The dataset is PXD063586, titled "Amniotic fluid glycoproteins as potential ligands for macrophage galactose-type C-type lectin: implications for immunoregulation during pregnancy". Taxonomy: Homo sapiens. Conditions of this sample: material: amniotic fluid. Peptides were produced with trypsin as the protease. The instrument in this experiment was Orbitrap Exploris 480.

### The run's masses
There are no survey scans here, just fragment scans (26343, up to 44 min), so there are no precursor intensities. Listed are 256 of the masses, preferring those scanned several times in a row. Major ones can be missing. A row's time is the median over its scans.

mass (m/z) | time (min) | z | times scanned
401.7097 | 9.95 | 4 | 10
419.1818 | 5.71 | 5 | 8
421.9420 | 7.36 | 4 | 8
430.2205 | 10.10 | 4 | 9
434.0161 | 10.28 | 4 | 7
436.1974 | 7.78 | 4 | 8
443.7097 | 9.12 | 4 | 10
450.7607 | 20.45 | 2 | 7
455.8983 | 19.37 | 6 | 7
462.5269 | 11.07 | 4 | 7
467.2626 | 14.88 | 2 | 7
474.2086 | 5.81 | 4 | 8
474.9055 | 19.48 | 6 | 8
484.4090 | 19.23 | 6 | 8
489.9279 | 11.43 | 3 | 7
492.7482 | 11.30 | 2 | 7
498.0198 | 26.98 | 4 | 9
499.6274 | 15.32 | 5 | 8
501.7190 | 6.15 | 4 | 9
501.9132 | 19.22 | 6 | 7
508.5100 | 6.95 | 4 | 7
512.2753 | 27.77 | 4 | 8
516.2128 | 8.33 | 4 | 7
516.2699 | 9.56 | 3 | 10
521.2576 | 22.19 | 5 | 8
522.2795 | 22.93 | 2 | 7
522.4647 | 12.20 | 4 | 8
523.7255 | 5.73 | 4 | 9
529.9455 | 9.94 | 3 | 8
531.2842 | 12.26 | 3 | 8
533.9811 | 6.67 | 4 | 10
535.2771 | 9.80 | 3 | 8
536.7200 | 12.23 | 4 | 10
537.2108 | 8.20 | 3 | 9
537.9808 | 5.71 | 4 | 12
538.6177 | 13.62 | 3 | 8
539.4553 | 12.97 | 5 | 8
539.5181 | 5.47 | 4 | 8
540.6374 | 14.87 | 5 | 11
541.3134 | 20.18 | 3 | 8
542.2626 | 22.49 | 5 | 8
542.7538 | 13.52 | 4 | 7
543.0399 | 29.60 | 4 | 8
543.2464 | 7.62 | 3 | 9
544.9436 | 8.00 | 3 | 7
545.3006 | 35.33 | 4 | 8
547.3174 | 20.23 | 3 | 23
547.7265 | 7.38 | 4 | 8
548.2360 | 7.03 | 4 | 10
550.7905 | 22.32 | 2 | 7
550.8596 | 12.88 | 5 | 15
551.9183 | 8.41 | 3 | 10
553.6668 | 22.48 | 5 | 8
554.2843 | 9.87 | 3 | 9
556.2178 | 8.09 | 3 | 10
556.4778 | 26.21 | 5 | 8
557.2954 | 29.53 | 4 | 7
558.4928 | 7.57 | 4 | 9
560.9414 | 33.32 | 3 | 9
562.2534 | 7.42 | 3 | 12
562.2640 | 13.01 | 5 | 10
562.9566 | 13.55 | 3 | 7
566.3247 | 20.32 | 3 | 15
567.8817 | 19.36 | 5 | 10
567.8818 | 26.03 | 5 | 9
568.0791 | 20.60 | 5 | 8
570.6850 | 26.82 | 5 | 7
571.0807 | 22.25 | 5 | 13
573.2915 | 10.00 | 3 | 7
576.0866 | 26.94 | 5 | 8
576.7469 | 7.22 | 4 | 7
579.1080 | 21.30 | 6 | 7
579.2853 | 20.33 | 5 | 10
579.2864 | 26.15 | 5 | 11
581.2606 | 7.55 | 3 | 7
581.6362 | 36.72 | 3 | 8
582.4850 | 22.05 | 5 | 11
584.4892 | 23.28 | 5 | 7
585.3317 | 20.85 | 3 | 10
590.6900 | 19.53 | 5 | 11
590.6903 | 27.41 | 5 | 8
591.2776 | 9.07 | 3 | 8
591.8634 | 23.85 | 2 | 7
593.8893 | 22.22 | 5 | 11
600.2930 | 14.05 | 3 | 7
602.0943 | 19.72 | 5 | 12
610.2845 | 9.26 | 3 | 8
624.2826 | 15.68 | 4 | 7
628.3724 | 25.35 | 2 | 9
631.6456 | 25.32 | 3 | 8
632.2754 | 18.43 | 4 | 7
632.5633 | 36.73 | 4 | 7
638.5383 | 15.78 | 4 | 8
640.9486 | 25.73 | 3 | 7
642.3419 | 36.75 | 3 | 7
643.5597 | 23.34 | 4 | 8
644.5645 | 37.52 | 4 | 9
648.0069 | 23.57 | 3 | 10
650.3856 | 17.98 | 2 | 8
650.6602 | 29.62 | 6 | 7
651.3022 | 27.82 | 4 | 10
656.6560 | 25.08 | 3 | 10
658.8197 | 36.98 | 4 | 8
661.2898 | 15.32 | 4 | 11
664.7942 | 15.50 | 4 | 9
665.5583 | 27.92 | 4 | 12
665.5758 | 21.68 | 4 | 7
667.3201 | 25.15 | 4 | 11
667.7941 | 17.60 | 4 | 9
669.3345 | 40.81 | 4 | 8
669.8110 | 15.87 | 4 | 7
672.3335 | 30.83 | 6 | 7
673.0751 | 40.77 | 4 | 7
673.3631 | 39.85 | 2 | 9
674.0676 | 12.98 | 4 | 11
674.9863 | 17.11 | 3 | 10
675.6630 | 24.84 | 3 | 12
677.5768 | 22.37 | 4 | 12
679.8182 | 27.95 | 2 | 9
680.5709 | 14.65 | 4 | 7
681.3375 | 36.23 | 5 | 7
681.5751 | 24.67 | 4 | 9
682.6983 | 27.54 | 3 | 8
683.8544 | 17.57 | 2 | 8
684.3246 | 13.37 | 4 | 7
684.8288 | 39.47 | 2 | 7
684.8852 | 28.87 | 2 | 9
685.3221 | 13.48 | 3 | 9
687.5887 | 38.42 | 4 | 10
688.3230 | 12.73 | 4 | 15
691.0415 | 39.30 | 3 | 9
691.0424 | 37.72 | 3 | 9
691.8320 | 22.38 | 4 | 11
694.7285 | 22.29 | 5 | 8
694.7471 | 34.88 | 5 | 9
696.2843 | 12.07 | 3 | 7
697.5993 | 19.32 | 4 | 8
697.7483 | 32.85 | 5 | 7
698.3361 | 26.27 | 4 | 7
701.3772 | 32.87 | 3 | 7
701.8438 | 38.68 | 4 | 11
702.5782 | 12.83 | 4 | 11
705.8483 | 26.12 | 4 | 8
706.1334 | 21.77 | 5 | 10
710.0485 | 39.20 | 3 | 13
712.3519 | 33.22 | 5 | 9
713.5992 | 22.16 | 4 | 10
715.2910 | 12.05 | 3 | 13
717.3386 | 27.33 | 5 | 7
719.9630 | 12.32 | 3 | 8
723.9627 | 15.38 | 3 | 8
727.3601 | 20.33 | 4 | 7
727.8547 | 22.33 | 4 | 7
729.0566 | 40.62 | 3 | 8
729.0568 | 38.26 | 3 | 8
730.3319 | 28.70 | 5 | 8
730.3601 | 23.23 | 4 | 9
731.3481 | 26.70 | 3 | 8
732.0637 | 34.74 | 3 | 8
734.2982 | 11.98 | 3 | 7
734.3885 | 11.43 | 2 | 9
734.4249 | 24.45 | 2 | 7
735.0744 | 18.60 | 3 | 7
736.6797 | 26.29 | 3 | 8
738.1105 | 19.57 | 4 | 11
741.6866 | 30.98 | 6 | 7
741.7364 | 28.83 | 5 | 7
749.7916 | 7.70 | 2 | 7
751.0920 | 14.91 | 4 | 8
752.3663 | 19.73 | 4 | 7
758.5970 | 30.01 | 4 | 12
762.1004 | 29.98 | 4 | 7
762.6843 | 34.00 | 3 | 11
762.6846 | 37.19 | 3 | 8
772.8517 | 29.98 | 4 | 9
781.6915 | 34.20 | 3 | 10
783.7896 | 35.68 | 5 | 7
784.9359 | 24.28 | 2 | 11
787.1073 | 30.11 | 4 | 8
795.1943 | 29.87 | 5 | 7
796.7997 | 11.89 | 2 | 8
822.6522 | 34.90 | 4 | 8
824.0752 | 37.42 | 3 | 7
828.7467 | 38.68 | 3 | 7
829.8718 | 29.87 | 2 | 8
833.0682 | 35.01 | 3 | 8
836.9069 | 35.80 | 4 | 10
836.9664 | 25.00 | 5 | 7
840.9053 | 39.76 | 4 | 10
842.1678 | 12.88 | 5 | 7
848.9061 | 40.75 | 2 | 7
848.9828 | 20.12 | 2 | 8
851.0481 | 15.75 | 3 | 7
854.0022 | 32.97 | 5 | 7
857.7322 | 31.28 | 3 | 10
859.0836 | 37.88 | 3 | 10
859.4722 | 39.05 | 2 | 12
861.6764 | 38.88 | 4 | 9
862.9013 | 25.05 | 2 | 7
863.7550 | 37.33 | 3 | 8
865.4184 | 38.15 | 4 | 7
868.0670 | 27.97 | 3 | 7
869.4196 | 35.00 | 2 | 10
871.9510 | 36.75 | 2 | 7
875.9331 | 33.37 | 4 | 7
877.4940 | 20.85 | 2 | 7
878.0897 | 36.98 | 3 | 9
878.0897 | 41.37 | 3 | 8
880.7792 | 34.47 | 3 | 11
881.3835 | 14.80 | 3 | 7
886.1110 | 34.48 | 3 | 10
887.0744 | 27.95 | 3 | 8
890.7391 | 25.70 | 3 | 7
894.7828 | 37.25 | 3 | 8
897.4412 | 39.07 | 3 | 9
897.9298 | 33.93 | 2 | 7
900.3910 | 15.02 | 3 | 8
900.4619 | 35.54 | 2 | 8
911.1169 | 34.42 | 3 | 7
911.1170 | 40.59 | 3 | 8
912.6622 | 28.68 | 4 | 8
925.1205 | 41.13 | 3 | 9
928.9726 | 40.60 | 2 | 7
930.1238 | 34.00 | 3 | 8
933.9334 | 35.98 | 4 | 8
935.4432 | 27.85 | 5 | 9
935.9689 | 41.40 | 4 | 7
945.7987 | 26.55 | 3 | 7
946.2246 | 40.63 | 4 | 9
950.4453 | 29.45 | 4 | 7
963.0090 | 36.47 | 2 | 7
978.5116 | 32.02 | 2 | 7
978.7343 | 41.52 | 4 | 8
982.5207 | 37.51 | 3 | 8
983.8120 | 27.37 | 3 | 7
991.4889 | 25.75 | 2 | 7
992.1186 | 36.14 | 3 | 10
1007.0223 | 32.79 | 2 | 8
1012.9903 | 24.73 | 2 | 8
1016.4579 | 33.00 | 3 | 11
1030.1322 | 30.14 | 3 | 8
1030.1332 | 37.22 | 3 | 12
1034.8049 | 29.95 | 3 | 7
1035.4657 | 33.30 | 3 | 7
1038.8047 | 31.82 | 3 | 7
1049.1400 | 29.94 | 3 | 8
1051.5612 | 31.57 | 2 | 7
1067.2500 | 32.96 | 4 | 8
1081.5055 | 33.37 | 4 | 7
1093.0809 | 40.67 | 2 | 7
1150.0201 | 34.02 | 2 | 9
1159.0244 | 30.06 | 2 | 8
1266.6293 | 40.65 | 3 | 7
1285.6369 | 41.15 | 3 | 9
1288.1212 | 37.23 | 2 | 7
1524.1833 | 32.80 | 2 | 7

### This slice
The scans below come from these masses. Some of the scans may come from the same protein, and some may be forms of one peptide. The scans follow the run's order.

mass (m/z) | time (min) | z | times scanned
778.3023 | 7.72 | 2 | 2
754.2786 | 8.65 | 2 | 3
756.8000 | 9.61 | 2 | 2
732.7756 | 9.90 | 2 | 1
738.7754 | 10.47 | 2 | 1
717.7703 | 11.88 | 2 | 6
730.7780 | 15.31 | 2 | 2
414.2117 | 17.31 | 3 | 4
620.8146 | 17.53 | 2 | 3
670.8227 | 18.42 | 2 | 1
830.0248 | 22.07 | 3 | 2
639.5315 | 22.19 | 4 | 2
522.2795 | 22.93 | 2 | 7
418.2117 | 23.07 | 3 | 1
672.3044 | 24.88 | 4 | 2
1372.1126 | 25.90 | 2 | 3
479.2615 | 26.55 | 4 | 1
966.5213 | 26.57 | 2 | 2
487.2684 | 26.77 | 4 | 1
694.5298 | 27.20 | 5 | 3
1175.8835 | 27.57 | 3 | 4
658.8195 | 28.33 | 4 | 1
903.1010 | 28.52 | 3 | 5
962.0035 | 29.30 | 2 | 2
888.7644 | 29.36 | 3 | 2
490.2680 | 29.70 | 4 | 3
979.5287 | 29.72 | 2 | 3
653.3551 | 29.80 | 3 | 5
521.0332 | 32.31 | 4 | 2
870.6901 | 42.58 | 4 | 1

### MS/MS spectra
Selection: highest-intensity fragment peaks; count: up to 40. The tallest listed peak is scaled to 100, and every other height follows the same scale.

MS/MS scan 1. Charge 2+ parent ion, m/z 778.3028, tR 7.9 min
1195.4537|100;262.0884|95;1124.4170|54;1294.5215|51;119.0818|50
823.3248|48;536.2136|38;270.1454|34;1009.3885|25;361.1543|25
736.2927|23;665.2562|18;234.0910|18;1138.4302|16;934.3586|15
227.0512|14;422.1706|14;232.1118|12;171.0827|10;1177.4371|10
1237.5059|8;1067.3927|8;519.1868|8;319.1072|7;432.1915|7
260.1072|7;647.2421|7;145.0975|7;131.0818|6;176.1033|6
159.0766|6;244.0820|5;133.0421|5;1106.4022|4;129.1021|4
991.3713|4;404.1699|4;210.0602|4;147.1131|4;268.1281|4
Assignments: 129.1021: y1-H2O; 131.0818: int SA-CO; 133.0421: Imm-C(cam); 147.1131: y1; 159.0766: int SA; 232.1118: int C[+57.0215]V-CO; 234.0910: a2; 260.1072: int C[+57.0215]V; 262.0884: b2; 361.1543: b3; 422.1706: y3; 432.1915: b4; 519.1868: y4-NH3; 536.2136: y4; 647.2421: y5-H2O; 665.2562: y5; 736.2927: y6; 823.3248: y7; 991.3713: y8-H2O; 1009.3885: y8; 1106.4022: y9-H2O; 1124.4170: y9; 1177.4371: y10-H2O; 1195.4537: y10; 1294.5215: y11
Interpretation: TC[+57.0215]VADE[+57.0215]SAENC[+57.0215]DK
Conf.: 75%

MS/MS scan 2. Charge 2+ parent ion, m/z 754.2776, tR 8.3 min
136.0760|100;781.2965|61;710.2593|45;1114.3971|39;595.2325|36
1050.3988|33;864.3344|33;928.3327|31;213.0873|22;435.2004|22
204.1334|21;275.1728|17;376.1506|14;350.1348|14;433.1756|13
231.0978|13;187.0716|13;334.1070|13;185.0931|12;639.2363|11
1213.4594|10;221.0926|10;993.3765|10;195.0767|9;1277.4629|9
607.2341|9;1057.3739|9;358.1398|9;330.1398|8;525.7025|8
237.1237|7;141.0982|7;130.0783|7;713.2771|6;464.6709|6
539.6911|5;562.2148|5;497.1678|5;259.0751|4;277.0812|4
Assignments: none
Interpretation: not identified

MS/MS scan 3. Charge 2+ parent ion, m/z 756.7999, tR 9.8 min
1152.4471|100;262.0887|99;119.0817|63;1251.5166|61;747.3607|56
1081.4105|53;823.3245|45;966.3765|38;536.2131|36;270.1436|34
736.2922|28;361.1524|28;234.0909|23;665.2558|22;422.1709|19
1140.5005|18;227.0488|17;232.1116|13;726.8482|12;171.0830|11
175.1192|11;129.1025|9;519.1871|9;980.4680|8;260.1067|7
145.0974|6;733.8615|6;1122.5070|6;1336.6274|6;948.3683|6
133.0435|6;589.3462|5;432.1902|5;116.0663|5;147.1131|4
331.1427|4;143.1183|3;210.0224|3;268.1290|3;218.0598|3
Assignments: 129.1025: y1-H2O; 133.0435: Imm-C(cam); 147.1131: y1; 232.1116: int C[+57.0215]V-CO; 234.0909: a2; 260.1067: int C[+57.0215]V; 262.0887: b2; 331.1427: int C[+57.0215]VA; 361.1524: b3; 422.1709: y3; 432.1902: b4; 519.1871: y4-NH3; 536.2131: y4; 665.2558: y5; 736.2922: y6; 823.3245: y7; 948.3683: y8-H2O; 966.3765: y8; 1081.4105: y9; 1152.4471: y10; 1251.5166: y11
Interpretation: TC[+57.0215]VADE[+14.0157]SAENC[+57.0215]DK
Conf.: 90%

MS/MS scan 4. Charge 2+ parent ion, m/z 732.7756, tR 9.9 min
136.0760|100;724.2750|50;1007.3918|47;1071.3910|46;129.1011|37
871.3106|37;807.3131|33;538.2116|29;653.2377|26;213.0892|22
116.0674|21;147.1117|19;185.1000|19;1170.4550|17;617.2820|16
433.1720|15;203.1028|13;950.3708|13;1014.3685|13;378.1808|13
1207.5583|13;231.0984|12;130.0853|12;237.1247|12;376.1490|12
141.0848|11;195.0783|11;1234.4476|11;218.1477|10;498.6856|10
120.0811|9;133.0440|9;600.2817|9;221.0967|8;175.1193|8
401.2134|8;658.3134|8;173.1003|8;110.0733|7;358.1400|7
Assignments: 129.1011: y1-H2O; 130.0853: y1-NH3; 133.0440: Imm-C(cam); 136.0760: Imm-Y; 147.1117: y1; 203.1028: a2; 213.0892: b2-H2O; 218.1477: y2; 231.0984: b2; 376.1490: b3-H2O; 378.1808: y3; 433.1720: b4-H2O; 498.6856: y8-H2O++; 538.2116: y4; 653.2377: y5; 724.2750: y6; 807.3131: y7-CH4SO; 871.3106: y7; 950.3708: y8-CH4SO; 1007.3918: y9-CH4SO; 1014.3685: y8; 1071.3910: y9; 1170.4550: y10-CH4SO; 1234.4476: y10
Interpretation: ETYGE[+14.0157]M[+15.9949]ADC[+57.0215]C[+57.0215]AK
Conf.: 90%

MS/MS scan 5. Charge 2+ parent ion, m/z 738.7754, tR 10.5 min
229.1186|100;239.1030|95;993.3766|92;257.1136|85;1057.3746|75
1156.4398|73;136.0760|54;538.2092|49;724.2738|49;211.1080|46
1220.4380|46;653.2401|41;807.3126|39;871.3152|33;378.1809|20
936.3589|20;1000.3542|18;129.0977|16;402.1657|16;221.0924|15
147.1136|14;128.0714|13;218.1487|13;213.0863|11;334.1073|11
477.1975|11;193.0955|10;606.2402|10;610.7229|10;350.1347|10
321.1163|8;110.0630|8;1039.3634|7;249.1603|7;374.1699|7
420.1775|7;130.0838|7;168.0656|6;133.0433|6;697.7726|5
Against scan 4, the neutral mass is about 12.00 Da heavier. Shared peaks include that scan's y1, y2, y3, y4, y5, y6 and y7.
Assignments: 128.0714: a1; 130.0838: y1-NH3; 133.0433: Imm-C(cam); 136.0760: Imm-Y; 147.1136: y1; 193.0955: int YG-CO; 218.1487: y2; 221.0924: int YG; 229.1186: a2; 239.1030: b2-H2O; 257.1136: b2; 334.1073: int GEM[+15.9949]; 350.1347: int YGE; 378.1809: y3; 402.1657: b3-H2O; 420.1775: b3; 477.1975: b4; 538.2092: y4; 606.2402: b5; 610.7229: y10++; 653.2401: y5; 724.2738: y6; 807.3126: y7-CH4SO; 871.3152: y7; 936.3589: y8-CH4SO; 993.3766: y9-CH4SO; 1000.3542: y8; 1039.3634: y9-H2O; 1057.3746: y9; 1156.4398: y10-CH4SO; 1220.4380: y10
Interpretation: [+26.0157]-ETYGEM[+15.9949]ADC[+57.0215]C[+57.0215]AK
Conf.: 90%

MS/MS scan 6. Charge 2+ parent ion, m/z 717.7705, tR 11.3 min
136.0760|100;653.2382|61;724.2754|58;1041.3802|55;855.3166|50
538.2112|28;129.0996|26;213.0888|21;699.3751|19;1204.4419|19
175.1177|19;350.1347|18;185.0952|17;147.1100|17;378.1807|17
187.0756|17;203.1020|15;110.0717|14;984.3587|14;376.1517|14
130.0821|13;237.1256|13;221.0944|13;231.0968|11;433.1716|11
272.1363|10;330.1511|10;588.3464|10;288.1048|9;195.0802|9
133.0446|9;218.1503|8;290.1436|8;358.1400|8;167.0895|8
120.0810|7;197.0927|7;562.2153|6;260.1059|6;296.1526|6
Compared with scan 4, this peptide measures about 30.01 Da lighter. Recurring here: that scan's b2, y2, y3, y4, y5 and y6. Moved by the same mass: scan 4's y8 to 984.3587, y9 to 1041.3802, y10 to 1204.4419.
Assignments: 133.0446: Imm-C(cam); 136.0760: Imm-Y; 203.1020: a2; 213.0888: b2-H2O; 218.1503: y2; 221.0944: int YG; 231.0968: b2; 350.1347: int YGE; 376.1517: b3-H2O; 378.1807: y3; 433.1716: b4-H2O; 538.2112: y4; 562.2153: b5-H2O; 653.2382: y5; 724.2754: y6; 855.3166: y7; 984.3587: y8; 1041.3802: y9; 1204.4419: y10
Interpretation: ETYGEMADC[+57.0215]C[+57.0215]AK
Conf.: 99%

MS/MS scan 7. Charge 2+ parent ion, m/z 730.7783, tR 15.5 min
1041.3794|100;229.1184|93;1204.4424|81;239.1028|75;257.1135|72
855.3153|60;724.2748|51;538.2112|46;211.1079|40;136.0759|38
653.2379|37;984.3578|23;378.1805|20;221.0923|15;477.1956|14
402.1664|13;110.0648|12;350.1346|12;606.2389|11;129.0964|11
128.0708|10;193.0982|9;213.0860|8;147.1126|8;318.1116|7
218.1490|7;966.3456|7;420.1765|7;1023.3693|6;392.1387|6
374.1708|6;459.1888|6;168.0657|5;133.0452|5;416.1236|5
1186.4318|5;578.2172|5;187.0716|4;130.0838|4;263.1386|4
Against scan 5, this peptide measures about 15.99 Da lighter. Recurring here: that scan's b4, b5, y1, y2, y3, y4, y5 and y6. Shifted by that mass: scan 5's y7 to 855.3153, y8 to 984.3578, y9 to 1041.3794, y10 to 1204.4424.
Assignments: 128.0708: a1; 130.0838: y1-NH3; 136.0759: Imm-Y; 147.1126: y1; 187.0716: int GE; 193.0982: int YG-CO; 218.1490: y2; 221.0923: int YG; 229.1184: a2; 239.1028: b2-H2O; 257.1135: b2; 318.1116: int GEM; 350.1346: int YGE; 378.1805: y3; 402.1664: b3-H2O; 420.1765: b3; 459.1888: b4-H2O; 477.1956: b4; 538.2112: y4; 606.2389: b5; 653.2379: y5; 724.2748: y6; 855.3153: y7; 966.3456: y8-H2O; 984.3578: y8; 1023.3693: y9-H2O; 1041.3794: y9; 1186.4318: y10-H2O; 1204.4424: y10
Interpretation: [+26.0157]-ETYGEMADC[+57.0215]C[+57.0215]AK
Conf.: 85%

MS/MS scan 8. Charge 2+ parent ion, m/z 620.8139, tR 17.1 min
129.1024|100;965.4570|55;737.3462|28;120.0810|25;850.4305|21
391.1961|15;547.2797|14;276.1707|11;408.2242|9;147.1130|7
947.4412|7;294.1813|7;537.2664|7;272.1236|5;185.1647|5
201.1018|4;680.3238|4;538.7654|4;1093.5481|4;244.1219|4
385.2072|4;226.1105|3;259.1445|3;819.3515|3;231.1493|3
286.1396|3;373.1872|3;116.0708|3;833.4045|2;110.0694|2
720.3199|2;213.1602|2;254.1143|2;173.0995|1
Assignments: 120.0810: Imm-F; 129.1024: y1-H2O; 147.1130: y1; 259.1445: b2-NH3; 276.1707: b2; 286.1396: int DLG; 294.1813: y2; 373.1872: b3-H2O; 391.1961: b3; 408.2242: y3; 537.2664: y4; 547.2797: y9++; 680.3238: y5; 720.3199: y6-NH3; 737.3462: y6; 833.4045: b7; 850.4305: y7; 947.4412: b8; 965.4570: y8; 1093.5481: y9
Interpretation: FKDLGE[+14.0157]ENFK
Conf.: 85%

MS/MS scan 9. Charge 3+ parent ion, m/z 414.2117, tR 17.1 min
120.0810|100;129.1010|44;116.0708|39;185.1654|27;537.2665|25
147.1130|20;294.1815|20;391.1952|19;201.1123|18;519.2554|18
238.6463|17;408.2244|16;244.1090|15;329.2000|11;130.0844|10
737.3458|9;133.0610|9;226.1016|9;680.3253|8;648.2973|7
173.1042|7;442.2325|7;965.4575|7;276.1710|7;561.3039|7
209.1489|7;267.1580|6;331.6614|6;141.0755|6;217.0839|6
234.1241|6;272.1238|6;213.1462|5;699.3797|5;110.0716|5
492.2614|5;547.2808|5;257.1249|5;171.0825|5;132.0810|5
The same neutral mass as scan 8, at another charge and at about the same time. Shared peaks include scan 8's y1, y2, y3, y4, y5, y6, y8 and y9++.
Assignments: 120.0810: Imm-F; 129.1010: y1-H2O; 130.0844: y1-NH3; 147.1130: y1; 276.1710: b2; 294.1815: y2; 331.6614: y5-H2O++; 391.1952: b3; 408.2244: y3; 519.2554: y4-H2O; 537.2665: y4; 547.2808: y9++; 561.3039: b5; 680.3253: y5; 737.3458: y6; 965.4575: y8
Interpretation: FKDLGE[+14.0157]ENFK
Conf.: 90%

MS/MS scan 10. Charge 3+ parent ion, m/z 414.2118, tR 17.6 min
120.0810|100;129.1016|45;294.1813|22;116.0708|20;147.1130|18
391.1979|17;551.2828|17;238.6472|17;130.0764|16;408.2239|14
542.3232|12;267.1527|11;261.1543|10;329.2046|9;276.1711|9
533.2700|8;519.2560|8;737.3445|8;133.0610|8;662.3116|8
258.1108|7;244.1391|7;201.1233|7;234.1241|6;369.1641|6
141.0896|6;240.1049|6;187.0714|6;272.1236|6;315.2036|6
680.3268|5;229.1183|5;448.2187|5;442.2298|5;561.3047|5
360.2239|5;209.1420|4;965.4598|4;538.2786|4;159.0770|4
The same precursor as scan 9 and at about the same time. A modification may sit on another residue here, which would move the fragments between the two sites. Shared peaks include scan 9's b3, b5, y1, y2, y3, y5, y6 and y8.
Assignments: 120.0810: Imm-F; 129.1016: y1-H2O; 130.0764: b2-NH3++; 147.1130: y1; 159.0770: int GE-CO; 187.0714: int GE; 201.1233: int DL-CO; 229.1183: int DL; 258.1108: int E[+14.0157]N; 276.1711: b2; 294.1813: y2; 391.1979: b3; 408.2239: y3; 533.2700: y4-H2O; 538.2786: y9-H2O++; 551.2828: y4; 561.3047: b5; 662.3116: y5-H2O; 680.3268: y5; 737.3445: y6; 965.4598: y8
Interpretation: FKDLGEE[+14.0157]NFK
Conf.: 85%

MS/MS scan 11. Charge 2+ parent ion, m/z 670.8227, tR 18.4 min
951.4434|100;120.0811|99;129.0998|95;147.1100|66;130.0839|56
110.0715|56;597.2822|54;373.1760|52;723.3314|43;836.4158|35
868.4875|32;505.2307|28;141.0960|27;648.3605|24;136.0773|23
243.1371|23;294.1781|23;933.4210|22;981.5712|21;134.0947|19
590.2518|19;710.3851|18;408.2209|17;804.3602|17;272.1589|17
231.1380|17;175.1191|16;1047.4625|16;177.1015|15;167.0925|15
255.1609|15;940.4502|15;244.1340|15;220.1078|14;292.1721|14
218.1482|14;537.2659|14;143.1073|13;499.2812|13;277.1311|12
Against scan 10, the neutral mass is about 100.02 Da heavier. Recurring here: that scan's y1, y2 and y3.
Assignments: 120.0811: Imm-F; 130.0839: y1-NH3; 147.1100: y1; 294.1781: y2; 373.1760: b2-NH3; 408.2209: y3; 505.2307: b3; 537.2659: y4; 597.2822: y9++; 723.3314: y6; 836.4158: y7; 933.4210: b7; 951.4434: y8; 1047.4625: b8
Interpretation: FK[+114.0317]DLGEENFK
Conf.: 65%

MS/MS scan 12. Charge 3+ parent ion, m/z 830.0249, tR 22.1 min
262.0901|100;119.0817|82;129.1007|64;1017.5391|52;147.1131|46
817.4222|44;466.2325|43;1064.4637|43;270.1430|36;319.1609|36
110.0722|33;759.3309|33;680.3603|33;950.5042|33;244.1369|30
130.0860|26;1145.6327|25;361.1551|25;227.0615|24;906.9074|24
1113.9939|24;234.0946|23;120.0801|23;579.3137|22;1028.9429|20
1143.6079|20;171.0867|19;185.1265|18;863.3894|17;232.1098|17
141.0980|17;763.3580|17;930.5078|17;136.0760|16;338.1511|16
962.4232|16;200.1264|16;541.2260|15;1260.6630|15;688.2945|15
Compared with scan 3, the neutral mass is about 975.47 Da heavier. Shared peaks include scan 3's b2, b3 and y1.
Assignments: 110.0722: Imm-H; 120.0801: Imm-F; 130.0860: y1-NH3; 147.1131: y1; 234.0946: a2; 262.0901: b2; 319.1609: y3; 361.1551: b3; 466.2325: y4; 579.3137: y5; 680.3603: y6; 763.3580: y13++; 817.4222: y7; 863.3894: y15++; 906.9074: y16++; 930.5078: y8; 962.4232: y17-H2O++; 1017.5391: y9; 1028.9429: y18++; 1064.4637: y19++; 1113.9939: y20++; 1145.6327: y10; 1260.6630: y11
Interpretation: TC[+57.0215]VADESAENC[+47.9847]DKSLHTLFGDK
Conf.: 85%

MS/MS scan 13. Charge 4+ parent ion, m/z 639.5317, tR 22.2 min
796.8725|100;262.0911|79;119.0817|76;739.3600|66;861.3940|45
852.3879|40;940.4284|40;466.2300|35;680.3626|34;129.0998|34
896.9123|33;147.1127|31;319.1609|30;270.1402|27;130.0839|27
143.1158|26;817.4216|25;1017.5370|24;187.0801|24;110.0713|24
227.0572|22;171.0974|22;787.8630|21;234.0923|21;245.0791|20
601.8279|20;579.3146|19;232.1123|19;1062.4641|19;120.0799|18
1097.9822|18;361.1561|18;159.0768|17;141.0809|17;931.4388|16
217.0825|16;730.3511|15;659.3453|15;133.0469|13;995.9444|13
Relative to scan 12, this peptide measures about 67.04 Da heavier. Shared peaks include scan 12's b3, y1, y3, y4, y5, y6, y7 and y9. Shifted by that mass, divided by the ion's charge: that scan's y13++ to 796.8725, y15++ to 896.9123, y16++ to 940.4284, y18++ to 1062.4641, y19++ to 1097.9822.
Assignments: 110.0713: Imm-H; 120.0799: Imm-F; 130.0839: y1-NH3; 147.1127: y1; 159.0768: int SA; 217.0825: int ES; 234.0923: a2; 245.0791: int DE; 319.1609: y3; 361.1561: b3; 466.2300: y4; 579.3146: y5; 680.3626: y6; 787.8630: y13-H2O++; 796.8725: y13++; 817.4216: y7; 852.3879: y14-H2O++; 861.3940: y14++; 896.9123: y15++; 940.4284: y16++; 995.9444: y17-H2O++; 1017.5370: y9; 1062.4641: y18++; 1097.9822: y19++
Interpretation: TC[+57.0215]VADESAENC[+57.0215]DK[+58.0055]SLHTLFGDK
Conf.: 70%

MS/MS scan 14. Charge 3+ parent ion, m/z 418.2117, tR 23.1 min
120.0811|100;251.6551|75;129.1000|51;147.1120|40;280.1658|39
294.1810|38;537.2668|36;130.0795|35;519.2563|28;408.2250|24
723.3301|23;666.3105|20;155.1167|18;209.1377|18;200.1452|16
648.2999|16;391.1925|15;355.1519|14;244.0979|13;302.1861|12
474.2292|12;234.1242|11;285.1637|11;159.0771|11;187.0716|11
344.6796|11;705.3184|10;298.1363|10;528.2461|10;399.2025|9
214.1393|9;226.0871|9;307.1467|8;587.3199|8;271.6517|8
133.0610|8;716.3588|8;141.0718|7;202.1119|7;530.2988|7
Compared with scan 10, this peptide measures about 12.00 Da heavier. Shared peaks include that scan's y1, y2 and y3.
Assignments: 120.0811: Imm-F; 147.1120: y1; 159.0771: int GE-CO; 187.0716: int GE; 285.1637: b2-NH3; 294.1810: y2; 302.1861: b2; 391.1925: y3-NH3; 399.2025: b3-H2O; 408.2250: y3; 519.2563: y4-H2O; 530.2988: b4; 537.2668: y4; 587.3199: b5; 648.2999: y5-H2O; 666.3105: y5; 705.3184: y6-H2O; 716.3588: b6; 723.3301: y6
Interpretation: [+26.0157]-FKDLGEENFK
Conf.: 85%

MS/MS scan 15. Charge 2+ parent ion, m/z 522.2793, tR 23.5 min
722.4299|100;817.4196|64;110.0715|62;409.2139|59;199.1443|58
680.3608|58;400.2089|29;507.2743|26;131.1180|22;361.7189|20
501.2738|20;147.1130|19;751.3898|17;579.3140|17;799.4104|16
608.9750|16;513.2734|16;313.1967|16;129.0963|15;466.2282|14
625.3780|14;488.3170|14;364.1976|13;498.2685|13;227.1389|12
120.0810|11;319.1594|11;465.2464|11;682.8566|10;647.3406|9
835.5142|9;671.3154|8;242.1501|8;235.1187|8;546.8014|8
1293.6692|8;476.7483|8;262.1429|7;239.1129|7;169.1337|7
Against scan 12, the neutral mass is about 1444.51 Da lighter. Shared peaks include that scan's y1, y3, y4, y5, y6 and y7.
Assignments: 110.0715: Imm-H; 120.0810: Imm-F; 147.1130: y1; 199.1443: a2; 227.1389: b2; 239.1129: int HT; 262.1429: y2; 319.1594: y3; 364.1976: b3; 400.2089: y7-H2O++; 409.2139: y7++; 465.2464: b4; 466.2282: y4; 513.2734: prec-H2O++; 579.3140: y5; 680.3608: y6; 799.4104: y7-H2O; 817.4196: y7
Interpretation: [+26.0157]-SLHTLFGDK
Conf.: 85%

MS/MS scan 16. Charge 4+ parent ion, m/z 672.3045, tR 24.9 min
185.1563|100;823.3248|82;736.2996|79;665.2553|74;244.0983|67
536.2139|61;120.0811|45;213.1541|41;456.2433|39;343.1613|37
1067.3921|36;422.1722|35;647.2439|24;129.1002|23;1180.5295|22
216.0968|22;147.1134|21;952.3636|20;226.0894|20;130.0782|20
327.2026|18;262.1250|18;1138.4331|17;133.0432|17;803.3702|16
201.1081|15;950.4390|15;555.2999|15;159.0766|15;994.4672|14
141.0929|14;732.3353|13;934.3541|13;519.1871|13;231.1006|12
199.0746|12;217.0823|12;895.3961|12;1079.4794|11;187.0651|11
Compared with scan 3, the neutral mass is about 1173.60 Da heavier. The peaks in common include scan 3's y1, y3, y4, y5, y6 and y7.
Assignments: 120.0811: Imm-F; 133.0432: Imm-C(cam); 147.1134: y1; 159.0766: int SA; 217.0823: int ES; 327.2026: b3; 343.1613: int VNE; 422.1722: y3; 456.2433: b4; 519.1871: y4-NH3; 536.2139: y4; 647.2439: y5-H2O; 665.2553: y5; 736.2996: y6; 823.3248: y7; 934.3541: y8-H2O; 952.3636: y8; 1067.3921: y9; 1138.4331: y10
Interpretation: LVNEVTEFAK[+57.0215]TC[+57.0215]VADESAENC[+57.0215]DK
Conf.: 55%
Close rivals: LVNEVTE[+57.0215]FAKTC[+57.0215]VADESAENC[+57.0215]DK (15%)
The peaks do not settle the modification site.

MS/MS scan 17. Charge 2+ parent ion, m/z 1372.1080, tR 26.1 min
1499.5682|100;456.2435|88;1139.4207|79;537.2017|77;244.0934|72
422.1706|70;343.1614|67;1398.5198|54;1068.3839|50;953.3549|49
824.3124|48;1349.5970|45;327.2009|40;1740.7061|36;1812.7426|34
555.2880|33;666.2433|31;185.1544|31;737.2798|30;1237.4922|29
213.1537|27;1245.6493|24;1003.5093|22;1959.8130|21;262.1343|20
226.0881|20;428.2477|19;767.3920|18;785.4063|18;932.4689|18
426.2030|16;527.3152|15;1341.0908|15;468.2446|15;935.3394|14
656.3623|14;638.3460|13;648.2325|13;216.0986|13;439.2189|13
Assignments: 327.2009: b3; 343.1614: int VNE; 422.1706: y3; 428.2477: a4; 439.2189: b4-NH3; 456.2435: b4; 638.3460: b6-H2O; 648.2325: y5-NH3; 656.3623: b6; 767.3920: b7-H2O; 785.4063: b7; 932.4689: b8; 935.3394: y8-NH3; 1003.5093: b9; 1237.4922: y11; 1245.6493: b10; 1740.7061: y14
Interpretation: LVNEVTEFAK[+114.0317]TC[+57.0215]VADESAENC[+57.0215]DK
Conf.: 40%

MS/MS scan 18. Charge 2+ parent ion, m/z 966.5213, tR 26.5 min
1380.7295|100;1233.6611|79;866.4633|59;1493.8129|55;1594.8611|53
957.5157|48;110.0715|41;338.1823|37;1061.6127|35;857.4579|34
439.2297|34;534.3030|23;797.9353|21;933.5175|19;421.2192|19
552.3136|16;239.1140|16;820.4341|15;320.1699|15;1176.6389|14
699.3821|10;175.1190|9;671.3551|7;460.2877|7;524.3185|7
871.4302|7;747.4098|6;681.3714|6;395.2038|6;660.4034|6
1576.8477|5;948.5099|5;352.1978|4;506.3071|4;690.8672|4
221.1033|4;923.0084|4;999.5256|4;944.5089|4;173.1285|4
Assignments: 110.0715: Imm-H; 173.1285: a2; 175.1190: y1; 221.1033: int HT-H2O; 239.1140: int HT; 320.1699: b3-H2O; 338.1823: b3; 352.1978: int LHT; 421.2192: b4-H2O; 439.2297: b4; 460.2877: y4; 524.3185: a5; 534.3030: b5-H2O; 552.3136: b5; 660.4034: y6; 681.3714: b6-H2O; 690.8672: y12++; 699.3821: b6; 747.4098: y13++; 797.9353: y14++; 820.4341: y7; 857.4579: y15-H2O++; 866.4633: y15++; 871.4302: b8; 923.0084: y16++; 933.5175: y8; 957.5157: prec-H2O++; 999.5256: b9; 1061.6127: y9; 1176.6389: y10; 1233.6611: y11; 1380.7295: y12; 1493.8129: y13; 1576.8477: y14-H2O; 1594.8611: y14
Interpretation: SLHTLFGDKLC[+57.0215]TVATLR
Conf.: 99%

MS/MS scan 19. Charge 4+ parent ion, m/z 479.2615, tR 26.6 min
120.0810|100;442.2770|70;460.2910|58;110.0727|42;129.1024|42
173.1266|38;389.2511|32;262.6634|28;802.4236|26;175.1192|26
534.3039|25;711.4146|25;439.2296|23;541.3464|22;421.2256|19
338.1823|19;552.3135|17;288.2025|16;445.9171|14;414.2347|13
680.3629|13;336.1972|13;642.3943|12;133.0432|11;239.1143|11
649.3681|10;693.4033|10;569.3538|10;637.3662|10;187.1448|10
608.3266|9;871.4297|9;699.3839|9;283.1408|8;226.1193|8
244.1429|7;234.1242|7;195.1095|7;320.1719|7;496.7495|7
Assignments: none
Interpretation: no confident match

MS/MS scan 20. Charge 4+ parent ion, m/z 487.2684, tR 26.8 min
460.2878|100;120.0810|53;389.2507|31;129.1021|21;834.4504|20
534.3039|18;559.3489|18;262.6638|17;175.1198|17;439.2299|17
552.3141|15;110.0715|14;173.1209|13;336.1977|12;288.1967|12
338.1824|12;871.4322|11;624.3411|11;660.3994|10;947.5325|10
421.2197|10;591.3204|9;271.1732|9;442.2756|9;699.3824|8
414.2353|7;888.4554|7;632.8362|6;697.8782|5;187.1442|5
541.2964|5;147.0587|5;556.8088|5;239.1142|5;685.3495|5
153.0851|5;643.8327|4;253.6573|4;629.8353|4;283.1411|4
Against scan 18, this peptide measures about 14.02 Da heavier. Shared peaks include scan 18's b3, b4, b5, b6, b8, y1, y4 and y6. Moved by the same mass, divided by the ion's charge: that scan's y7 to 834.4504, y8 to 947.5325, y12++ to 697.8782.
Assignments: 110.0715: Imm-H; 120.0810: Imm-F; 175.1198: y1; 239.1142: int HT; 271.1732: y2-NH3; 338.1824: b3; 389.2507: y3; 414.2353: int GDKL; 421.2197: b4-H2O; 439.2299: b4; 442.2756: y4-H2O; 460.2878: y4; 534.3039: b5-H2O; 552.3141: b5; 556.8088: b10++; 591.3204: b16+++; 624.3411: y11++; 643.8327: b11++; 660.3994: y6; 685.3495: b12-H2O++; 697.8782: y12++; 699.3824: b6; 834.4504: y7; 871.4322: b8; 947.5325: y8
Interpretation: SLHTLFGDKLC[+71.0371]TVATLR
Conf.: 90%

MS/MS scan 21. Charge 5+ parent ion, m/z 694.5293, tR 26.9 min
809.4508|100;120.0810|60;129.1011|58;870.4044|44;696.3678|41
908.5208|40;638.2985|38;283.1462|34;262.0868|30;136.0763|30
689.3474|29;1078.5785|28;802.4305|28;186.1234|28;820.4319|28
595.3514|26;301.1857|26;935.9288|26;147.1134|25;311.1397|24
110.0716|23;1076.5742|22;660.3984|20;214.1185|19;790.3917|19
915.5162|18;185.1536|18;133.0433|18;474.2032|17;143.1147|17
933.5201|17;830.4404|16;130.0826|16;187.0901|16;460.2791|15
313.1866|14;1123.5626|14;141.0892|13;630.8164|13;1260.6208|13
Assignments: 110.0716: Imm-H; 120.0810: Imm-F; 133.0433: Imm-C(cam); 186.1234: y3-H2O++; 262.0868: b2; 460.2791: y4; 660.3984: y6; 802.4305: y7-H2O; 820.4319: y7; 915.5162: y8-H2O; 933.5201: y8
Interpretation: TC[+57.0215]VADESAENC[+57.0215]DKSLHTLFGDK[+57.0215]LC[+57.0215]TVATLR
Conf.: 10%
Close rivals: TC[+57.0215]VADESAENC[+57.0215]DKSLH[+57.0215]TLFGDKLC[+57.0215]TVATLR (10%); TC[+57.0215]VADESAENC[+57.0215]DK[+57.0215]SLHTLFGDKLC[+57.0215]TVATLR (10%)
The peaks do not settle the modification site.

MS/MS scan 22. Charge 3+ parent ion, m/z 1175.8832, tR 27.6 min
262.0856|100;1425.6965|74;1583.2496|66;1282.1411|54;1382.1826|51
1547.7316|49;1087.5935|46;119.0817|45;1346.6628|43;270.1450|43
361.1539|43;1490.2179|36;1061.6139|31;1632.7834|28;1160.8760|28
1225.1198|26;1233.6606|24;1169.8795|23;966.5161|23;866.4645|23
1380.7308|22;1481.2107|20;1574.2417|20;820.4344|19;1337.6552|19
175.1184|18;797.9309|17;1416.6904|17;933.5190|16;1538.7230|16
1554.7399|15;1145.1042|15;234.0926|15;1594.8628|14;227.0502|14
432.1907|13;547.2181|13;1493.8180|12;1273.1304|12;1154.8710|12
Compared with scan 18, this peptide measures about 1593.60 Da heavier. Shared peaks include that scan's y8, y9, y11, y12, y13, y14, y14++ and y15++.
Assignments: 175.1184: y1; 234.0926: a2; 262.0856: b2; 361.1539: b3; 432.1907: b4; 547.2181: b5; 797.9309: y14++; 820.4344: y7; 866.4645: y15++; 933.5190: y8; 966.5161: y17++; 1061.6139: y9; 1087.5935: y18++; 1145.1042: y19++; 1169.8795: prec-H2O+++; 1225.1198: y20++; 1233.6606: y11; 1273.1304: y21-H2O++; 1282.1411: y21++; 1337.6552: y22-H2O++; 1346.6628: y22++; 1380.7308: y12; 1382.1826: y23++; 1416.6904: y24-H2O++; 1425.6965: y24++; 1481.2107: y25-H2O++; 1490.2179: y25++; 1493.8180: y13; 1538.7230: y26-H2O++; 1547.7316: y26++; 1574.2417: y27-H2O++; 1583.2496: y27++; 1594.8628: y14; 1632.7834: y28++
Interpretation: TC[+57.0215]VADESAENC[+57.0215]DK[+114.0317]SLHTLFGDKLC[+57.0215]TVATLR
Conf.: 90%

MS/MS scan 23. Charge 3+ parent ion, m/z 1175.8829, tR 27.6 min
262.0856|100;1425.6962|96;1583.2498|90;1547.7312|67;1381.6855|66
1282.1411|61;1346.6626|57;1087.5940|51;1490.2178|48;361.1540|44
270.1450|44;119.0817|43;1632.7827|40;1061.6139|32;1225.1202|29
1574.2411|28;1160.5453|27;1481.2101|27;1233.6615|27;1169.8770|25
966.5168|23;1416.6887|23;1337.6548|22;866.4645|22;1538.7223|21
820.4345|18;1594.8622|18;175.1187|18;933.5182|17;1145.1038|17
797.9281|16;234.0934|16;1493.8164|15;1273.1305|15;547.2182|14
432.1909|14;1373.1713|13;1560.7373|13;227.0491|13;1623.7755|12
The same precursor as scan 22 and at about the same time. The peaks in common include that scan's y20++, y21++, y22++, y24++, y25++, y26++, y27++ and y28++.
Assignments: 175.1187: y1; 234.0934: a2; 262.0856: b2; 361.1540: b3; 432.1909: b4; 547.2182: b5; 797.9281: y14++; 820.4345: y7; 866.4645: y15++; 933.5182: y8; 966.5168: y17++; 1061.6139: y9; 1087.5940: y18++; 1145.1038: y19++; 1169.8770: prec-H2O+++; 1225.1202: y20++; 1233.6615: y11; 1273.1305: y21-H2O++; 1282.1411: y21++; 1337.6548: y22-H2O++; 1346.6626: y22++; 1373.1713: y23-H2O++; 1416.6887: y24-H2O++; 1425.6962: y24++; 1481.2101: y25-H2O++; 1490.2178: y25++; 1493.8164: y13; 1538.7223: y26-H2O++; 1547.7312: y26++; 1574.2411: y27-H2O++; 1583.2498: y27++; 1594.8622: y14; 1623.7755: y28-H2O++; 1632.7827: y28++
Interpretation: TC[+57.0215]VADESAENC[+57.0215]DK[+114.0317]SLHTLFGDKLC[+57.0215]TVATLR
Conf.: 90%

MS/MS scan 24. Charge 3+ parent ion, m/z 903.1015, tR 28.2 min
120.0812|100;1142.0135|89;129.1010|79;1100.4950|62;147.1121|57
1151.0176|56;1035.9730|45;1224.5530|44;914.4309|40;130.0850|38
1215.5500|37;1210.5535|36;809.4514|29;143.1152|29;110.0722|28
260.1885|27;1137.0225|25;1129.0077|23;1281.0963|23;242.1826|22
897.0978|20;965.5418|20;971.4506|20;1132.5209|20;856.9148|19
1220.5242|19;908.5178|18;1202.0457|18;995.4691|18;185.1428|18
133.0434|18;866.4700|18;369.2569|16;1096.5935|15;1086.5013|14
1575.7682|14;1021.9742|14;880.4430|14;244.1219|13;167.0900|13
Assignments: 110.0722: Imm-H; 120.0812: Imm-F; 129.1010: y1-H2O; 130.0850: y1-NH3; 133.0434: Imm-C(cam); 147.1121: y1; 369.2569: b3; 856.9148: b14++; 866.4700: b7; 880.4430: y7; 897.0978: prec-H2O+++; 914.4309: b15++; 965.5418: b8; 971.4506: b16++; 995.4691: y8; 1035.9730: b17++; 1100.4950: b18++; 1132.5209: y9; 1142.0135: b19-H2O++; 1151.0176: b19++; 1215.5500: b20-H2O++; 1224.5530: b20++; 1281.0963: b21++; 1575.7682: b13
Interpretation: LVRPE[+57.0215]VDVMC[+57.0215]TAFHDNEETFLK
Conf.: 25%
Close rivals: LVRPEVD[+57.0215]VMC[+57.0215]TAFHDNEETFLK (20%); LVRPEVDVM[+57.0215]C[+57.0215]TAFHDNEETFLK (20%)
The peaks do not settle the modification site.

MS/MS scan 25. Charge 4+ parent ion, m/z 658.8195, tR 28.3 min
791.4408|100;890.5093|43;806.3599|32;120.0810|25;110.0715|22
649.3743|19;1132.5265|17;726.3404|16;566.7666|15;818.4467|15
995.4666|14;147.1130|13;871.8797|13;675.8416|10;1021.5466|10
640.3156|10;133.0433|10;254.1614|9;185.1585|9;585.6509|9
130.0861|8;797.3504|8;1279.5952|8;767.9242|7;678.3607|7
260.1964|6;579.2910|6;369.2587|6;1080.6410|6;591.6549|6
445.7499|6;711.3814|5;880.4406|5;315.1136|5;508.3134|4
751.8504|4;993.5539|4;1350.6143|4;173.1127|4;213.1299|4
Assignments: 110.0715: Imm-H; 120.0810: Imm-F; 130.0861: y1-NH3; 133.0433: Imm-C(cam); 147.1130: y1; 254.1614: int RP; 260.1964: y2; 369.2587: b3; 508.3134: y4; 566.7666: y9++; 726.3404: y12++; 791.4408: b7; 797.3504: y13-H2O++; 806.3599: y13++; 871.8797: y14++; 880.4406: y7; 890.5093: b8; 993.5539: a9; 995.4666: y8; 1021.5466: b9; 1132.5265: y9; 1279.5952: y10
Interpretation: LVRPEVD[-18.0106]VMC[+57.0215]TAFHDNEETFLK
Conf.: 50%
Close rivals: LVRPE[-18.0106]VDVMC[+57.0215]TAFHDNEETFLK (35%)
The peaks do not settle the modification site.

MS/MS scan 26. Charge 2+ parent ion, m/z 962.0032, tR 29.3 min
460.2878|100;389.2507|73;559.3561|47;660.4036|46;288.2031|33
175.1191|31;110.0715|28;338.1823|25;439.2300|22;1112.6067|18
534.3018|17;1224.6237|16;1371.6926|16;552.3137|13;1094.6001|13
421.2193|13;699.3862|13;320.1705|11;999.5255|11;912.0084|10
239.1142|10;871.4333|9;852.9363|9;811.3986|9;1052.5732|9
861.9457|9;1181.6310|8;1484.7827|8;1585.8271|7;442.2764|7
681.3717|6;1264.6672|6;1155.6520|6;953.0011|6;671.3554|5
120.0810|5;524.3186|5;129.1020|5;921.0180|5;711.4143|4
Against scan 18, this peptide measures about 9.04 Da lighter. Recurring here: scan 18's b4, b5, b6, b8, b9, y1, y4 and y6. Shifted by that mass: scan 18's y7 to 811.3986, y9 to 1052.5732, y11 to 1224.6237, y12 to 1371.6926, y13 to 1484.7827.
Assignments: 110.0715: Imm-H; 120.0810: Imm-F; 175.1191: y1; 239.1142: int HT; 288.2031: y2; 320.1705: b3-H2O; 338.1823: b3; 389.2507: y3; 421.2193: b4-H2O; 439.2300: b4; 442.2764: y4-H2O; 460.2878: y4; 524.3186: a5; 534.3018: b5-H2O; 552.3137: b5; 559.3561: y5; 660.4036: y6; 681.3717: b6-H2O; 699.3862: b6; 811.3986: y7; 852.9363: y15-H2O++; 861.9457: y15++; 871.4333: b8; 953.0011: prec-H2O++; 999.5255: b9; 1052.5732: y9; 1094.6001: b10-H2O; 1112.6067: b10; 1224.6237: y11; 1371.6926: y12; 1484.7827: y13; 1585.8271: y14
Interpretation: SLHTLFGDKLC[+47.9847]TVATLR
Conf.: 90%

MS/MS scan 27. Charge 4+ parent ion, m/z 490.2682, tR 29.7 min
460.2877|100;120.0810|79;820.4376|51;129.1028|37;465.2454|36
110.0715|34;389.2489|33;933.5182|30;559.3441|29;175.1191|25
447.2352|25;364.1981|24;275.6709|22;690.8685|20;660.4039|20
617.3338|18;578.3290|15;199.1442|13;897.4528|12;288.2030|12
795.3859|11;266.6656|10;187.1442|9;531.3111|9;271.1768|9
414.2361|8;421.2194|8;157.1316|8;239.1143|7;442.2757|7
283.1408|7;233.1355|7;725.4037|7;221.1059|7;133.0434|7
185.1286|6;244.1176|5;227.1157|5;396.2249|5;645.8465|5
Relative to scan 18, this peptide measures about 26.02 Da heavier. The peaks in common include scan 18's y1, y4, y6, y7, y8 and y12++. Shifted by that mass: scan 18's b3 to 364.1981, b4 to 465.2454, b5 to 578.3290, b6 to 725.4037, b8 to 897.4528.
Assignments: 110.0715: Imm-H; 120.0810: Imm-F; 133.0434: Imm-C(cam); 175.1191: y1; 199.1442: a2; 239.1143: int HT; 271.1768: y2-NH3; 288.2030: y2; 364.1981: b3; 389.2489: y3; 414.2361: int GDKL; 442.2757: y4-H2O; 447.2352: b4-H2O; 460.2877: y4; 465.2454: b4; 531.3111: y9++; 578.3290: b5; 617.3338: y11++; 660.4039: y6; 690.8685: y12++; 725.4037: b6; 820.4376: y7; 897.4528: b8; 933.5182: y8
Interpretation: [+26.0157]-SLHTLFGDKLC[+57.0215]TVATLR
Conf.: 90%

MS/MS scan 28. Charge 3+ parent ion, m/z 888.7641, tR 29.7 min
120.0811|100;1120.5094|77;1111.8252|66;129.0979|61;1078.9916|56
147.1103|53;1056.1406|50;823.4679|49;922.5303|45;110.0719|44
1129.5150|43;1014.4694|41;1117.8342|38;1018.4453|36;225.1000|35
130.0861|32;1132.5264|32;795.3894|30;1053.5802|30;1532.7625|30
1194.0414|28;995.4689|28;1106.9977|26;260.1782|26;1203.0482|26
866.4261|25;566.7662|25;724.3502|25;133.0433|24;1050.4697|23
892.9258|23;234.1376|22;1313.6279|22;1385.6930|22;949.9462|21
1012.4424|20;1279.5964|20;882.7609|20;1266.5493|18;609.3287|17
Assignments: 110.0719: Imm-H; 120.0811: Imm-F; 130.0861: y1-NH3; 133.0433: Imm-C(cam); 147.1103: y1; 566.7662: y9++; 823.4679: b7; 882.7609: prec-H2O+++; 892.9258: b15++; 922.5303: b8; 949.9462: b16++; 995.4689: y8; 1014.4694: b17++; 1053.5802: b9; 1078.9916: b18++; 1120.5094: b19-H2O++; 1129.5150: b19++; 1132.5264: y9; 1194.0414: b20-H2O++; 1203.0482: b20++; 1279.5964: y10; 1385.6930: b12; 1532.7625: b13
Interpretation: LVRPE[+14.0157]VDVMC[+57.0215]TAFHDNEETFLK
Conf.: 40%
Close rivals: LVRPEVD[+14.0157]VMC[+57.0215]TAFHDNEETFLK (25%); LVR[+14.0157]PEVDVMC[+57.0215]TAFHDNEETFLK (20%)
The peaks do not settle the modification site.

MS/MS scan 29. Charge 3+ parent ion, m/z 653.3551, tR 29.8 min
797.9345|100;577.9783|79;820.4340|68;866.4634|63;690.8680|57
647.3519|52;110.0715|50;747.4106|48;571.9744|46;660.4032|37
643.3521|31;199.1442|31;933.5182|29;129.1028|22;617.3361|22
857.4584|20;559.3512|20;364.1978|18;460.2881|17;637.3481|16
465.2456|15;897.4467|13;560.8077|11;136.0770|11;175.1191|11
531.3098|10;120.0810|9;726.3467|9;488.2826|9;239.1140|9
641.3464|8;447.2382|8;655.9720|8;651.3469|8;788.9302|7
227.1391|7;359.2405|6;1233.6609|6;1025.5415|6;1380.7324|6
Same neutral mass as scan 27, at another charge and at about the same time. Shared peaks include scan 27's y1, y4, y6, y7, y8, y9++, y11++ and y12++.
Assignments: 110.0715: Imm-H; 120.0810: Imm-F; 175.1191: y1; 199.1442: a2; 227.1391: b2; 239.1140: int HT; 364.1978: b3; 447.2382: b4-H2O; 460.2881: y4; 465.2456: b4; 531.3098: y9++; 559.3512: y5; 560.8077: b10-H2O++; 577.9783: y15+++; 617.3361: y11++; 647.3519: prec-H2O+++; 660.4032: y6; 690.8680: y12++; 747.4106: y13++; 788.9302: y14-H2O++; 797.9345: y14++; 820.4340: y7; 857.4584: y15-H2O++; 866.4634: y15++; 897.4467: b8; 933.5182: y8; 1025.5415: b9; 1233.6609: y11; 1380.7324: y12
Interpretation: [+26.0157]-SLHTLFGDKLC[+57.0215]TVATLR
Conf.: 70%

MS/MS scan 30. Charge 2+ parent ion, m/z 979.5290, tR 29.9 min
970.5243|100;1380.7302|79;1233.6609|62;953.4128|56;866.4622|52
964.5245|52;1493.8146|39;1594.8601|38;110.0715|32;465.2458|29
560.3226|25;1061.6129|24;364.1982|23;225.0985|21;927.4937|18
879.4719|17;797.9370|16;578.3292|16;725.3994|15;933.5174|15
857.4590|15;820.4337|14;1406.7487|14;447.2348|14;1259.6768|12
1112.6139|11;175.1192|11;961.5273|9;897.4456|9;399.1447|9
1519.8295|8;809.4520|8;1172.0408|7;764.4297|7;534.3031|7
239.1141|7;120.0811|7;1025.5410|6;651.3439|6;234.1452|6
Same neutral mass as scan 27, at another charge and at about the same time. The peaks in common include scan 27's b3, b4, b5, b6, b8, y1, y7 and y8.
Assignments: 110.0715: Imm-H; 120.0811: Imm-F; 175.1192: y1; 239.1141: int HT; 364.1982: b3; 447.2348: b4-H2O; 465.2458: b4; 560.3226: b5-H2O; 578.3292: b5; 725.3994: b6; 797.9370: y14++; 820.4337: y7; 857.4590: y15-H2O++; 866.4622: y15++; 897.4456: b8; 933.5174: y8; 970.5243: prec-H2O++; 1025.5410: b9; 1061.6129: y9; 1233.6609: y11; 1380.7302: y12; 1493.8146: y13; 1594.8601: y14
Interpretation: [+26.0157]-SLHTLFGDKLC[+57.0215]TVATLR
Conf.: 80%

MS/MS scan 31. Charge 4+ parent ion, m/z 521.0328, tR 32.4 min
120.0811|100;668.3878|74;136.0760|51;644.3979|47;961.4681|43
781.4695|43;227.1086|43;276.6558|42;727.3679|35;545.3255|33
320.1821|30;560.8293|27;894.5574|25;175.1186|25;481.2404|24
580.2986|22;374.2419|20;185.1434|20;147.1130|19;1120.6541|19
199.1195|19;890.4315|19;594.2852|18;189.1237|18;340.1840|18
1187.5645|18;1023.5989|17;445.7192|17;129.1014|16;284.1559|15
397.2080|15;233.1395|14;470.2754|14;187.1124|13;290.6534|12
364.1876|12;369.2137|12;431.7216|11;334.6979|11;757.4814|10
Assignments: none
Interpretation: not identified

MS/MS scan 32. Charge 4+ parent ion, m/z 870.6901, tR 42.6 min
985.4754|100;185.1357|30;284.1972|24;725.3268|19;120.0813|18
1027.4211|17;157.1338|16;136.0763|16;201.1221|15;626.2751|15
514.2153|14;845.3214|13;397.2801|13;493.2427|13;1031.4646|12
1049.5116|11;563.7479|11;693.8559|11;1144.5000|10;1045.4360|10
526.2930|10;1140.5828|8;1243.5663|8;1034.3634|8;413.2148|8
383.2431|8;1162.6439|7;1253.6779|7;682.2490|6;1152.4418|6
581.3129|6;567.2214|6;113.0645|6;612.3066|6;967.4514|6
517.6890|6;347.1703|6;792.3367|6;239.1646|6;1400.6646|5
Assignments: 120.0813: Imm-F; 136.0763: Imm-Y; 383.2431: y3; 693.8559: b12++; 845.3214: b7-NH3; 1031.4646: y8; 1400.6646: y11
Interpretation: [+57.0215]-DLGEENFKALVLIAFAQYLQQC[+57.0215]PFEDHVK
Conf.: 20%
Close rivals: DLGEENFK[+57.0215]ALVLIAFAQYLQQC[+57.0215]PFEDHVK (10%)
The peaks do not settle the modification site.

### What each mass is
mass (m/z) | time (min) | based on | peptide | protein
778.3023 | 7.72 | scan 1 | TC[+57.0215]VADE[+57.0215]SAENC[+57.0215]DK (uncertain) | ALB, if the peptide is right
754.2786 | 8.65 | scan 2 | unassigned | -
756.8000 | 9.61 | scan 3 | TC[+57.0215]VADE[+14.0157]SAENC[+57.0215]DK | ALB
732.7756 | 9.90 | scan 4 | ETYGE[+14.0157]M[+15.9949]ADC[+57.0215]C[+57.0215]AK | ALB
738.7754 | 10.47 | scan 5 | [+26.0157]-ETYGEM[+15.9949]ADC[+57.0215]C[+57.0215]AK | ALB
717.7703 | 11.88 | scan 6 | ETYGEMADC[+57.0215]C[+57.0215]AK | ALB
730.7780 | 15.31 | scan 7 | [+26.0157]-ETYGEMADC[+57.0215]C[+57.0215]AK | ALB
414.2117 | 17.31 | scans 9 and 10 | FKDLGE[+14.0157]ENFK | ALB
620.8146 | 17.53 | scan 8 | FKDLGE[+14.0157]ENFK | ALB
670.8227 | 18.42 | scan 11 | FK[+114.0317]DLGEENFK (uncertain) | ALB, if the peptide is right
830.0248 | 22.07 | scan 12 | TC[+57.0215]VADESAENC[+47.9847]DKSLHTLFGDK | ALB
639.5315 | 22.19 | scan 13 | TC[+57.0215]VADESAENC[+57.0215]DK[+58.0055]SLHTLFGDK (uncertain) | ALB, if the peptide is right
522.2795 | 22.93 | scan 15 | [+26.0157]-SLHTLFGDK | ALB
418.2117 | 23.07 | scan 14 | [+26.0157]-FKDLGEENFK | ALB
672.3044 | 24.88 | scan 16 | LVNEVTEFAK[+57.0215]TC[+57.0215]VADESAENC[+57.0215]DK (uncertain) | ALB, if the peptide is right
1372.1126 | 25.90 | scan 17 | LVNEVTEFAK[+114.0317]TC[+57.0215]VADESAENC[+57.0215]DK (only a guess) | ALB, if the peptide is right
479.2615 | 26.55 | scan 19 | unassigned | -
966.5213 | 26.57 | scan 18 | SLHTLFGDKLC[+57.0215]TVATLR | ALB
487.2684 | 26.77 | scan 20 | SLHTLFGDKLC[+71.0371]TVATLR | ALB
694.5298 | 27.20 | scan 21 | TC[+57.0215]VADESAENC[+57.0215]DKSLHTLFGDK[+57.0215]LC[+57.0215]TVATLR (only a guess) | ALB, if the peptide is right
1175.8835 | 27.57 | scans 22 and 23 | TC[+57.0215]VADESAENC[+57.0215]DK[+114.0317]SLHTLFGDKLC[+57.0215]TVATLR | ALB
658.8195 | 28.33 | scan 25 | LVRPEVD[-18.0106]VMC[+57.0215]TAFHDNEETFLK (site uncertain) | ALB
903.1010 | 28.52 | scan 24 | LVRPE[+57.0215]VDVMC[+57.0215]TAFHDNEETFLK (only a guess) | ALB, if the peptide is right
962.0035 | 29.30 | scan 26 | SLHTLFGDKLC[+47.9847]TVATLR | ALB
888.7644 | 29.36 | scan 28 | LVRPE[+14.0157]VDVMC[+57.0215]TAFHDNEETFLK (site uncertain) | ALB
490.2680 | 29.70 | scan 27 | [+26.0157]-SLHTLFGDKLC[+57.0215]TVATLR | ALB
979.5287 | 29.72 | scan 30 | [+26.0157]-SLHTLFGDKLC[+57.0215]TVATLR (uncertain) | ALB, if the peptide is right
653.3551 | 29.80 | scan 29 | [+26.0157]-SLHTLFGDKLC[+57.0215]TVATLR (uncertain) | ALB, if the peptide is right
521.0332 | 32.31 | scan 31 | unassigned | -
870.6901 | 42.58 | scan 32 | [+57.0215]-DLGEENFKALVLIAFAQYLQQC[+57.0215]PFEDHVK (only a guess) | ALB, if the peptide is right

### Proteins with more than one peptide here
- Scans 3, 4, 5, 6, 7, 8, 9, 10, 12, 14, 15, 18, 20, 22, 23, 25, 26, 27 and 28: 8 peptides of Albumin (ALB, P02768). These scans cover residues 35-44, 76-117 and 139-160 of its 609 residues. Scans 1, 11, 13, 16, 17, 21, 24, 29, 30 and 32 may belong here too.